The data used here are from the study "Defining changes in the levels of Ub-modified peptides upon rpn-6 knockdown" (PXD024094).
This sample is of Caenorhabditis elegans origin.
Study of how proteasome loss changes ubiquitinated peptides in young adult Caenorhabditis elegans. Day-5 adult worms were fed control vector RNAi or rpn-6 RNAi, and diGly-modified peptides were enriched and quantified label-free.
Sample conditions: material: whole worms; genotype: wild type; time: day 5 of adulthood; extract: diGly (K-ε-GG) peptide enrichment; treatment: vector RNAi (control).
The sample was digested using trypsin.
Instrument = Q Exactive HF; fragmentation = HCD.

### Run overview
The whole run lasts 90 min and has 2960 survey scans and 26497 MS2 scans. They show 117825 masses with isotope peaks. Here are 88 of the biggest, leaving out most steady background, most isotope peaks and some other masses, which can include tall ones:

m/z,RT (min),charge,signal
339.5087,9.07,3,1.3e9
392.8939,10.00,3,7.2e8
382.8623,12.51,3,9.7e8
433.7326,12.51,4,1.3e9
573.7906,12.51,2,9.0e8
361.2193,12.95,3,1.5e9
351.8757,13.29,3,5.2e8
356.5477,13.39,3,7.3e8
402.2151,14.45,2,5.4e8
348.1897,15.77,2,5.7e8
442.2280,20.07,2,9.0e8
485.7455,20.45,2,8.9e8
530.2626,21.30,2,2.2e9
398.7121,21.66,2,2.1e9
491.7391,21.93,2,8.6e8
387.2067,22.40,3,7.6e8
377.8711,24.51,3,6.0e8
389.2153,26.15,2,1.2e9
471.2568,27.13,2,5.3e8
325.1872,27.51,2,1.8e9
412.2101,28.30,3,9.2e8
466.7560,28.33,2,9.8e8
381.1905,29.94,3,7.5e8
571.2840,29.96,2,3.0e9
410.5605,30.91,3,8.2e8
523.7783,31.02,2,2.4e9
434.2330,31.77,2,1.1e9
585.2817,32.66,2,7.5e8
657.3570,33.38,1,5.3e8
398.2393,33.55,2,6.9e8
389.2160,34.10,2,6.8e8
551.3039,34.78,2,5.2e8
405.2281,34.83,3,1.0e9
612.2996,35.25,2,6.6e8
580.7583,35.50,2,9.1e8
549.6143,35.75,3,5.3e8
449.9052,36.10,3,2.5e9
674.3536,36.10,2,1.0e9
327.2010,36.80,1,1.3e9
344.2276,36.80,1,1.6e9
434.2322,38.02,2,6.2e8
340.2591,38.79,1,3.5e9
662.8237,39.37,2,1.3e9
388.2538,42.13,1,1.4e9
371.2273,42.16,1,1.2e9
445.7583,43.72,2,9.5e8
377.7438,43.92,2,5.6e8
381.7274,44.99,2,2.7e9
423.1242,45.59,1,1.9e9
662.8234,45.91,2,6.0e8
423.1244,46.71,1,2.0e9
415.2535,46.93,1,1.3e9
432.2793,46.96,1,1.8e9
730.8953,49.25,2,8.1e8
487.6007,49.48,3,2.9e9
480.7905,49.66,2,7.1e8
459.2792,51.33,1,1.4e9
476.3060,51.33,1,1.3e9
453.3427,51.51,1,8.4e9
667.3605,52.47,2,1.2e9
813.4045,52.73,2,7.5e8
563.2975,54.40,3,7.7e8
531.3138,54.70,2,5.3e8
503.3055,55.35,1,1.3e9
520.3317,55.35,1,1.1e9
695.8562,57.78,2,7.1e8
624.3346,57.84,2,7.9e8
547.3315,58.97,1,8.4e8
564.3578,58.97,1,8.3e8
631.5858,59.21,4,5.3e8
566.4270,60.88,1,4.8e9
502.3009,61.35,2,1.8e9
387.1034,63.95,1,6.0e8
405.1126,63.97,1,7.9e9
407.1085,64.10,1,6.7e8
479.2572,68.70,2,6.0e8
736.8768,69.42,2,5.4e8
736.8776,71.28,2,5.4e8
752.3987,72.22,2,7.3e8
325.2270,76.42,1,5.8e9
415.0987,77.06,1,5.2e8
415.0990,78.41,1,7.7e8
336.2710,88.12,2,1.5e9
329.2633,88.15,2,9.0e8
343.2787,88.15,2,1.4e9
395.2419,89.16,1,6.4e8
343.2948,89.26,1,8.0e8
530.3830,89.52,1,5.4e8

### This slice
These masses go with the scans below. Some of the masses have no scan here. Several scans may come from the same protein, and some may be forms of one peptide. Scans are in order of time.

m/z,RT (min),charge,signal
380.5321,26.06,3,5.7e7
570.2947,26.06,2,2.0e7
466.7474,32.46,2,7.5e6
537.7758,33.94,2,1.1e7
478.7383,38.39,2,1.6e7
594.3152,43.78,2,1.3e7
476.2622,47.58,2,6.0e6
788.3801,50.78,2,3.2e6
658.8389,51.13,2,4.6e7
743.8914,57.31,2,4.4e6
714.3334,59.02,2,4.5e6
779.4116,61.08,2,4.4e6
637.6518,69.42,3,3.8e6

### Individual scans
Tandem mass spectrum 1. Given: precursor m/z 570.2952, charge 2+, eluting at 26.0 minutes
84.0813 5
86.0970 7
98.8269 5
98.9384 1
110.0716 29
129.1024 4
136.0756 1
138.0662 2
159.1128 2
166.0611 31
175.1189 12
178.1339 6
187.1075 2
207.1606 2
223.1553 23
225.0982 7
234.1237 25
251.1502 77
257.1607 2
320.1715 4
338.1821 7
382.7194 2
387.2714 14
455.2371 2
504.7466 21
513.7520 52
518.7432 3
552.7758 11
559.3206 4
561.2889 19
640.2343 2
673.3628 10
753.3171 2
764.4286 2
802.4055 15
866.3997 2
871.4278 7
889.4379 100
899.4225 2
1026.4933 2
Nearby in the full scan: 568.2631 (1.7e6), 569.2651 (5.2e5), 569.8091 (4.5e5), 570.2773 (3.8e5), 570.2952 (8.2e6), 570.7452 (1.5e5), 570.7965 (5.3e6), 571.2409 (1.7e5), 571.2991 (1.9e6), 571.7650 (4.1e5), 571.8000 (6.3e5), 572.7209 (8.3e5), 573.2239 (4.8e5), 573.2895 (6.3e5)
Marked peaks: 175.1189 (y1) | 387.2714 (y3) | 559.3206 (y5) | 673.3628 (y6) | 802.4055 (y7) | 889.4379 (y8) | 1026.4933 (y9) | 513.7520 (y9^2) | 251.1502 (b2) | 338.1821 (b3) | 753.3171 (b7) | 866.3997 (b8) | 257.1607 (y2-NH3) | 871.4278 (y8-H2O) | 504.7466 (y9-H2O^2) | 320.1715 (b3-H2O) | 223.1553 (a2) | 561.2889 (parent-H2O^2) | 225.0982 (internal HS) | 86.0970 (Imm-L/I) | 110.0716 (Imm-H)
Putative peptide: LHSENGDLVR
Confidence in the match: almost certain

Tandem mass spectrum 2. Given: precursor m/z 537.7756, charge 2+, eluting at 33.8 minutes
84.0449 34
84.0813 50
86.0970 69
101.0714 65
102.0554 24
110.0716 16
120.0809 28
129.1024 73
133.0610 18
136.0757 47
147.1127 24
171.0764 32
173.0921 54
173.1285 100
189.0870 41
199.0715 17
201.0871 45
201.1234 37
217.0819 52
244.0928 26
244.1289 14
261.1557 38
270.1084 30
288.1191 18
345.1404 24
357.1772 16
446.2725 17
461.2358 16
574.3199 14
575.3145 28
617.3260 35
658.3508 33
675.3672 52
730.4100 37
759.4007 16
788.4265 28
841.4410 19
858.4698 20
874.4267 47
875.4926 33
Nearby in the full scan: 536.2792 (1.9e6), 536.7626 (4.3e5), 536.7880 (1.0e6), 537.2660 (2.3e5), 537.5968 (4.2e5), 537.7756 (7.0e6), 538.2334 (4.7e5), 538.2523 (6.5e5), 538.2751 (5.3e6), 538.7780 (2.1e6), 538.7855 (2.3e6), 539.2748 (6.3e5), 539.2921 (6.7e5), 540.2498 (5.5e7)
Marked peaks: 147.1127 (y1) | 261.1557 (y2) | 617.3260 (y5) | 730.4100 (y6) | 858.4698 (y7) | 217.0819 (b2) | 345.1404 (b3) | 129.1024 (y1-H2O) | 244.1289 (y2-NH3) | 841.4410 (y7-NH3) | 199.0715 (b2-H2O) | 189.0870 (a2) | 357.1772 (internal DQL) | 84.0449 (Imm-Q-NH3) | 84.0813 (Imm-K-NH3) | 86.0970 (Imm-L/I) | 101.0714 (Imm-Q)
Putative peptide: TDQLDQLNK
Confidence in the match: almost certain

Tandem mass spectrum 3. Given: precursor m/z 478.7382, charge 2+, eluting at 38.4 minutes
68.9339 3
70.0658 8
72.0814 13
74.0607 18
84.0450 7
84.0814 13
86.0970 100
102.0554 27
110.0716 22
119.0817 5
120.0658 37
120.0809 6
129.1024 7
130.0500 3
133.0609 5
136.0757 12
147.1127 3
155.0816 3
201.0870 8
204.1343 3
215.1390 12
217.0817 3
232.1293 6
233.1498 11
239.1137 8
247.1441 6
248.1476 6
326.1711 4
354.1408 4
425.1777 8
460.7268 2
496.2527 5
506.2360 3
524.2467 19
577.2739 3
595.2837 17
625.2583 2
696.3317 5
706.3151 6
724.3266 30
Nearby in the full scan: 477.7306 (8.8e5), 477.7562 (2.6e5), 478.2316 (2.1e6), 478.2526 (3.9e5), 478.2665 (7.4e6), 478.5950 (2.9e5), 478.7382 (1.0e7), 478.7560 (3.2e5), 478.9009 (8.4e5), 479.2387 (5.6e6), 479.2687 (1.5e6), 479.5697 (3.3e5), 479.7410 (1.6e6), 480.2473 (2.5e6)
Marked peaks: 120.0658 (y1) | 233.1498 (y2) | 239.1137 (b2) | 354.1408 (b3) | 425.1777 (b4) | 524.2467 (b5) | 595.2837 (b6) | 724.3266 (b7) | 102.0554 (y1-H2O) | 215.1390 (y2-H2O) | 506.2360 (b5-H2O) | 577.2739 (b6-H2O) | 706.3151 (b7-H2O) | 496.2527 (a5) | 696.3317 (a7) | 201.0870 (internal AE) | 217.0817 (internal TD) | 72.0814 (Imm-V) | 74.0607 (Imm-T) | 84.0450 (Imm-E-H2O) | 86.0970 (Imm-L/I) | 110.0716 (Imm-H)
Putative peptide: HTDAVAELT
Confidence in the match: almost certain

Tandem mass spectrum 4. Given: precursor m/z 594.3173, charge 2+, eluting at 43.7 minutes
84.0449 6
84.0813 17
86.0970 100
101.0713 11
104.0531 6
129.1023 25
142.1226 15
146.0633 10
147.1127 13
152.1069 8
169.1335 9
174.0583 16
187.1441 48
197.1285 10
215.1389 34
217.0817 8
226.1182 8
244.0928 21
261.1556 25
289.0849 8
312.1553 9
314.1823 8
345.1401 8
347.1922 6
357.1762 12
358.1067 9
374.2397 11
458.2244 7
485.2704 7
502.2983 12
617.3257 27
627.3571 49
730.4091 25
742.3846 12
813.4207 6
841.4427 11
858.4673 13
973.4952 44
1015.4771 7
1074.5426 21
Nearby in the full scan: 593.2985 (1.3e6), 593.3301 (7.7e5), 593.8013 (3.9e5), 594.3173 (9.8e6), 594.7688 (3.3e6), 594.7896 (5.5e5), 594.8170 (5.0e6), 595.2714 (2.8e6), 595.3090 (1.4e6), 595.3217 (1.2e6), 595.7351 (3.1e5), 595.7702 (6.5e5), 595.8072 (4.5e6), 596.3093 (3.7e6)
Compared with scan 2, the neutral mass is about 113.08 Da heavier. Shared peaks include scan 2's y1, y2, y5, y6 and y7. Moved by the same mass: that scan's b3 to 458.2244 (b4 here).
Marked peaks: 147.1127 (y1) | 261.1556 (y2) | 374.2397 (y3) | 502.2983 (y4) | 617.3257 (y5) | 730.4091 (y6) | 858.4673 (y7) | 973.4952 (y8) | 1074.5426 (y9) | 215.1389 (b2) | 458.2244 (b4) | 129.1023 (y1-H2O) | 485.2704 (y4-NH3) | 841.4427 (y7-NH3) | 197.1285 (b2-H2O) | 312.1553 (b3-H2O) | 187.1441 (a2) | 217.0817 (internal TD) | 244.0928 (internal DQ) | 345.1401 (internal TDQ) | 357.1762 (internal DQL) | 84.0449 (Imm-Q-NH3) | 84.0813 (Imm-K-NH3) | 86.0970 (Imm-L/I) | 101.0713 (Imm-Q)
Putative peptide: LTDQLDQLNK
Confidence in the match: almost certain

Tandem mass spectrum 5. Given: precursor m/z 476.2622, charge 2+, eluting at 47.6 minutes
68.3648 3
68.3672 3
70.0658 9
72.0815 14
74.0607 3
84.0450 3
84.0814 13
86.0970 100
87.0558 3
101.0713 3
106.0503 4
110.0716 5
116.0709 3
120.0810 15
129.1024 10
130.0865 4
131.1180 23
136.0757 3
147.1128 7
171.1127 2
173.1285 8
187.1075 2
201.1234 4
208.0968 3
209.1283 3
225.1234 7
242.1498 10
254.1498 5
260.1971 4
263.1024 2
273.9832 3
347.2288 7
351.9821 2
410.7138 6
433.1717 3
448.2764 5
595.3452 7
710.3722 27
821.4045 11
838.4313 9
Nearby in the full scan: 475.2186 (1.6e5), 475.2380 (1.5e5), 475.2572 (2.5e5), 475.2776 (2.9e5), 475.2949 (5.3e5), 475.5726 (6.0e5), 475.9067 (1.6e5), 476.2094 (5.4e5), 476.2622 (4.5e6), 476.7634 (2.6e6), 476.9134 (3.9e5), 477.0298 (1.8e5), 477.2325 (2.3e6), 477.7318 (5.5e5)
Marked peaks: 147.1128 (y1) | 260.1971 (y2) | 347.2288 (y3) | 448.2764 (y4) | 595.3452 (y5) | 710.3722 (y6) | 838.4313 (y7) | 242.1498 (b2) | 129.1024 (y1-H2O) | 130.0865 (y1-NH3) | 821.4045 (y7-NH3) | 410.7138 (y7-H2O^2) | 225.1234 (b2-NH3) | 173.1285 (internal SL-CO) | 201.1234 (internal SL) | 263.1024 (internal DF) | 74.0607 (Imm-T) | 84.0450 (Imm-Q-NH3) | 84.0814 (Imm-K-NH3) | 86.0970 (Imm-L/I) | 101.0713 (Imm-Q) | 120.0810 (Imm-F)
Putative peptide: LQDFTSLK
Confidence in the match: almost certain

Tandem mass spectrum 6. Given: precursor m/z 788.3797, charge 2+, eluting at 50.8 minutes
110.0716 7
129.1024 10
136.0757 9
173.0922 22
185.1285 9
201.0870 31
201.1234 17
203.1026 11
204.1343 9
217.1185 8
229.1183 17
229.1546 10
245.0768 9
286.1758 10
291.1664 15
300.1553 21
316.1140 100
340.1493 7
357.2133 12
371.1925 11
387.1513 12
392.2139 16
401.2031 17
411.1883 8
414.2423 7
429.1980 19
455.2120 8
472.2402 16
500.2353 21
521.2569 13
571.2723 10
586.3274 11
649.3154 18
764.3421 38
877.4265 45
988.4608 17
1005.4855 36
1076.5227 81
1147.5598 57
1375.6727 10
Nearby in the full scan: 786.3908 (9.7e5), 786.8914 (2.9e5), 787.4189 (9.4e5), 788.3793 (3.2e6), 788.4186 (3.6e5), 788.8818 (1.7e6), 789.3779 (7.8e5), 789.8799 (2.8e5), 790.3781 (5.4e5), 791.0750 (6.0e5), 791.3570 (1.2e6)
Marked peaks: 204.1343 (y2) | 291.1664 (y3) | 392.2139 (y4) | 521.2569 (y5) | 649.3154 (y6) | 764.3421 (y7) | 877.4265 (y8) | 1005.4855 (y9) | 1076.5227 (y10) | 1147.5598 (y11) | 1375.6727 (y13) | 201.0870 (b2) | 316.1140 (b3) | 429.1980 (b4) | 500.2353 (b5) | 571.2723 (b6) | 129.1024 (y1-H2O) | 988.4608 (y9-NH3) | 411.1883 (b4-H2O) | 173.0922 (a2) | 401.2031 (a4) | 472.2402 (a5) | 185.1285 (internal LA) | 201.1234 (internal DL-CO) | 229.1183 (internal DL) | 245.0768 (internal ED) | 300.1553 (internal DLA) | 371.1925 (internal DLAA)
Putative peptide: AEDLAAQLDQETSGK
Confidence in the match: almost certain

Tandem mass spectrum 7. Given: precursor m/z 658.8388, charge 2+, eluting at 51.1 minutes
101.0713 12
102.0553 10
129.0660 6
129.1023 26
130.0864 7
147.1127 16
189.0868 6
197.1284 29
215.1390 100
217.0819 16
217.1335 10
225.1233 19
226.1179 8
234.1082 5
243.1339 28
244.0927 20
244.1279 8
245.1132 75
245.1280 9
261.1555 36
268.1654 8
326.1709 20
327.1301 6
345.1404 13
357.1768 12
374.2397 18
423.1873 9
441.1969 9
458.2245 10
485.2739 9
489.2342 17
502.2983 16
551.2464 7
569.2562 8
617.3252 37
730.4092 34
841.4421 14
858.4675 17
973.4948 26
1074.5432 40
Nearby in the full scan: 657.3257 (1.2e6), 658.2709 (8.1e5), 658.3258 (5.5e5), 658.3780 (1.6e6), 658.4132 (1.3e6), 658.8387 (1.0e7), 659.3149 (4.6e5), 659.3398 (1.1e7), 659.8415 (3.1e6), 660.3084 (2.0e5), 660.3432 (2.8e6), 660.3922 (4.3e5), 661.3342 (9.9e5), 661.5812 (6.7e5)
Against scan 4, the neutral mass is about 129.04 Da heavier. The peaks in common include that scan's y2, y3, y4, y5, y6, y7, y8 and y9.
Marked peaks: 147.1127 (y1) | 261.1555 (y2) | 374.2397 (y3) | 502.2983 (y4) | 617.3252 (y5) | 730.4092 (y6) | 858.4675 (y7) | 973.4948 (y8) | 1074.5432 (y9) | 243.1339 (b2) | 129.1023 (y1-H2O) | 130.0864 (y1-NH3) | 244.1279 (y2-NH3) | 485.2739 (y4-NH3) | 841.4421 (y7-NH3) | 225.1233 (b2-H2O) | 326.1709 (b3-H2O) | 441.1969 (b4-H2O) | 569.2562 (b5-H2O) | 102.0553 (a1) | 215.1390 (a2) | 189.0868 (internal TD-CO) | 217.0819 (internal TD) | 244.0927 (internal DQ) | 327.1301 (internal TDQ-H2O) | 345.1404 (internal TDQ) | 357.1768 (internal DQL) | 458.2245 (internal LTDQ) | 101.0713 (Imm-Q)
Putative peptide: ELTDQLDQLNK
Confidence in the match: almost certain

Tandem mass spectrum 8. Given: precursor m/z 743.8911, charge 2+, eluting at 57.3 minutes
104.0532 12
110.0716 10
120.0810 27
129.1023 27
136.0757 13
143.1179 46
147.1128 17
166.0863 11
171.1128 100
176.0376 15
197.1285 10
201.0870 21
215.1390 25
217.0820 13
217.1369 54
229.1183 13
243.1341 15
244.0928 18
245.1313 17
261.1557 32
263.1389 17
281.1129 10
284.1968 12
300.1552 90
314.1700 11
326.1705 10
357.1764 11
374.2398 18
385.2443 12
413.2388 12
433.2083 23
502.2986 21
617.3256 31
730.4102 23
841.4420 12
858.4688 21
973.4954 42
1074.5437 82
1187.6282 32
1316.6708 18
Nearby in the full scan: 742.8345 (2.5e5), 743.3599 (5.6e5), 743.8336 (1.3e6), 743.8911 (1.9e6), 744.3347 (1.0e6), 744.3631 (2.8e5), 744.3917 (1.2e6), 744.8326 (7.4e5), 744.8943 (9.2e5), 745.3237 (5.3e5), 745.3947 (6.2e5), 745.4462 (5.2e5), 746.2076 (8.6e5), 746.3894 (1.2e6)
Relative to scan 7, this peptide measures about 170.10 Da heavier. The peaks in common include scan 7's y2, y3, y4, y5, y6, y7, y8 and y9. Moved by the same mass: scan 7's b2 to 413.2388 (b4 here).
Marked peaks: 147.1128 (y1) | 261.1557 (y2) | 374.2398 (y3) | 502.2986 (y4) | 617.3256 (y5) | 730.4102 (y6) | 858.4688 (y7) | 973.4954 (y8) | 1074.5437 (y9) | 1187.6282 (y10) | 1316.6708 (y11) | 171.1128 (b2) | 300.1552 (b3) | 413.2388 (b4) | 129.1023 (y1-H2O) | 841.4420 (y7-NH3) | 143.1179 (a2) | 385.2443 (a4) | 197.1285 (internal LT-H2O) | 201.0870 (internal AE) | 215.1390 (internal LT) | 217.0820 (internal TD) | 229.1183 (internal LD) | 243.1341 (internal EL) | 244.0928 (internal DQ) | 314.1700 (internal AEL) | 357.1764 (internal DQL)
Putative peptide: VAELTDQLDQLNK
Confidence in the match: almost certain

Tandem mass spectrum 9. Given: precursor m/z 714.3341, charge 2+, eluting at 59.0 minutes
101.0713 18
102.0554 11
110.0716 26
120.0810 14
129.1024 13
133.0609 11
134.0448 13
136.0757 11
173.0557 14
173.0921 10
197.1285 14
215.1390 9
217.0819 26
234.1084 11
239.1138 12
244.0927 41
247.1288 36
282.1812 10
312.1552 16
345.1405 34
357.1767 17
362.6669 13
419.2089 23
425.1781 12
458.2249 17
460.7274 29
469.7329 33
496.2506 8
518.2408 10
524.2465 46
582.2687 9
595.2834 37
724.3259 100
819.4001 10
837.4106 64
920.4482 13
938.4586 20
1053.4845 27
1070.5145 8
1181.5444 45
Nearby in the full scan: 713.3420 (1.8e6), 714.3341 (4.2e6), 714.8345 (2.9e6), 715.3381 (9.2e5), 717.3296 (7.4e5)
Compared with scan 3, the neutral mass is about 471.19 Da heavier. The peaks in common include that scan's b2, b4, b5, b6 and b7.
Marked peaks: 134.0448 (y1) | 247.1288 (y2) | 239.1138 (b2) | 425.1781 (b4) | 524.2465 (b5) | 595.2834 (b6) | 724.3259 (b7) | 362.6669 (b7^2) | 837.4106 (b8) | 419.2089 (b8^2) | 938.4586 (b9) | 469.7329 (b9^2) | 1053.4845 (b10) | 1181.5444 (b11) | 357.1767 (y3-H2O) | 819.4001 (b8-H2O) | 920.4482 (b9-H2O) | 460.7274 (b9-H2O^2) | 518.2408 (b10-H2O^2) | 582.2687 (b11-H2O^2) | 496.2506 (a5) | 197.1285 (internal LT-H2O) | 215.1390 (internal LT) | 217.0819 (internal TD) | 244.0927 (internal DQ) | 345.1405 (internal TDQ) | 458.2249 (internal LTDQ) | 101.0713 (Imm-Q) | 102.0554 (Imm-E) | 110.0716 (Imm-H)
Putative peptide: HTDAVAELTDQLD
Confidence in the match: almost certain

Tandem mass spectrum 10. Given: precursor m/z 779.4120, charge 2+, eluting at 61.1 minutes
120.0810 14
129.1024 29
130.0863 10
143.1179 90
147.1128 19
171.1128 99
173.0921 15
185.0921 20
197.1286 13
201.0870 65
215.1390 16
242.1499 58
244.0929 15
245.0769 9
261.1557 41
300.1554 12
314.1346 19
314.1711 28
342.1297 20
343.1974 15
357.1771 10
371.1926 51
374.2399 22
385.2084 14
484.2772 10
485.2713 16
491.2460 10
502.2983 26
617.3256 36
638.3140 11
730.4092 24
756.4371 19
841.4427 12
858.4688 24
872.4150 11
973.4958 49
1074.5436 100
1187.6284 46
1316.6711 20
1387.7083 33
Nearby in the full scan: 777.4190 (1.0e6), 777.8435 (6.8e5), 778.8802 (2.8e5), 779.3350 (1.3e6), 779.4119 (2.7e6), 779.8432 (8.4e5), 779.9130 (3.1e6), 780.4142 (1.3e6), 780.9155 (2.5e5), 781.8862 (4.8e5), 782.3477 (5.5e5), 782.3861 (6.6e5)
Against scan 8, the neutral mass is about 71.04 Da heavier. Recurring here: scan 8's y4, y5, y6, y7, y8, y9, y10 and y11. Moved by the same mass: scan 8's b2 to 242.1499 (b3 here), b3 to 371.1926 (b4 here), b4 to 484.2772 (b5 here).
Marked peaks: 147.1128 (y1) | 261.1557 (y2) | 374.2399 (y3) | 502.2983 (y4) | 617.3256 (y5) | 730.4092 (y6) | 858.4688 (y7) | 973.4958 (y8) | 1074.5436 (y9) | 1187.6284 (y10) | 1316.6711 (y11) | 1387.7083 (y12) | 171.1128 (b2) | 242.1499 (b3) | 371.1926 (b4) | 484.2772 (b5) | 129.1024 (y1-H2O) | 130.0863 (y1-NH3) | 485.2713 (y4-NH3) | 841.4427 (y7-NH3) | 143.1179 (a2) | 343.1974 (a4) | 173.0921 (internal AE-CO) | 197.1286 (internal LT-H2O) | 201.0870 (internal AE) | 215.1390 (internal LT) | 244.0929 (internal DQ) | 300.1554 (internal VAE) | 314.1711 (internal AEL) | 357.1771 (internal DQL)
Putative peptide: AVAELTDQLDQLNK
Confidence in the match: almost certain

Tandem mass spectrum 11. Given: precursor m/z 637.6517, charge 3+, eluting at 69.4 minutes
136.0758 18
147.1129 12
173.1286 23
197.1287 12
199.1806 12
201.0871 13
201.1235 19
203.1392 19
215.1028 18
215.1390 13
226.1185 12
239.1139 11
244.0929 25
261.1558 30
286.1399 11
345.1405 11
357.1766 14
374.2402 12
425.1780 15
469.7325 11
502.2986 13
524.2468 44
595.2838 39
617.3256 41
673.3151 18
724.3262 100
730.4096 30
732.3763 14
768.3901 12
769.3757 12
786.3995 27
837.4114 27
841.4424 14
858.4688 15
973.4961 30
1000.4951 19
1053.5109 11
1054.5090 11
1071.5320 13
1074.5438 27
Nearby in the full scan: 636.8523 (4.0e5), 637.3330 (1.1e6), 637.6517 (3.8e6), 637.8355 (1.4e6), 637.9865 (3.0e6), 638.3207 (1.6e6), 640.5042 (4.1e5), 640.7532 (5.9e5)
Against scan 10, the neutral mass is about 353.12 Da heavier. Recurring here: scan 10's y2, y3, y4, y5, y6, y7, y8 and y9. Shifted by that mass: that scan's b2 to 524.2468 (b5 here), b3 to 595.2838 (b6 here), b4 to 724.3262 (b7 here), b5 to 837.4114 (b8 here).
Marked peaks: 147.1129 (y1) | 261.1558 (y2) | 374.2402 (y3) | 502.2986 (y4) | 617.3256 (y5) | 730.4096 (y6) | 858.4688 (y7) | 973.4961 (y8) | 1074.5438 (y9) | 239.1139 (b2) | 425.1780 (b4) | 524.2468 (b5) | 595.2838 (b6) | 724.3262 (b7) | 837.4114 (b8) | 469.7325 (b9^2) | 841.4424 (y7-NH3) | 197.1287 (internal LT-H2O) | 201.0871 (internal AE) | 215.1390 (internal LT) | 244.0929 (internal DQ) | 286.1399 (internal DAV) | 345.1405 (internal TDQ) | 357.1766 (internal DQL)
Putative peptide: HTDAVAELTDQLDQLNK
Confidence in the match: almost certain

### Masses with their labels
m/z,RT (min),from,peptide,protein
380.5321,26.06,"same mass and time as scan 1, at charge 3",LHSENGDLVR,unc-54
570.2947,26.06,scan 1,LHSENGDLVR,unc-54
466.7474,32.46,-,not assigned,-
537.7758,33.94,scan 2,TDQLDQLNK,unc-54
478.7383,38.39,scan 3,HTDAVAELT,unc-54
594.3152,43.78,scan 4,LTDQLDQLNK,unc-54
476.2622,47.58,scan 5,LQDFTSLK,unc-54
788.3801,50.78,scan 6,AEDLAAQLDQETSGK,unc-54
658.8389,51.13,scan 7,ELTDQLDQLNK,unc-54
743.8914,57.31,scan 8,VAELTDQLDQLNK,unc-54
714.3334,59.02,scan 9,HTDAVAELTDQLD,unc-54
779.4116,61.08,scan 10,AVAELTDQLDQLNK,unc-54
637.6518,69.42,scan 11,HTDAVAELTDQLDQLNK,unc-54

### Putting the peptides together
- Scans 1, 2, 3, 4, 5, 6, 7, 8, 9, 10 and 11: 11 peptides of Myosin-4 (unc-54, P02566). These scans cover residues 1205-1221, 1237-1251, 1279-1286 and 1289-1298 of its 1963 residues.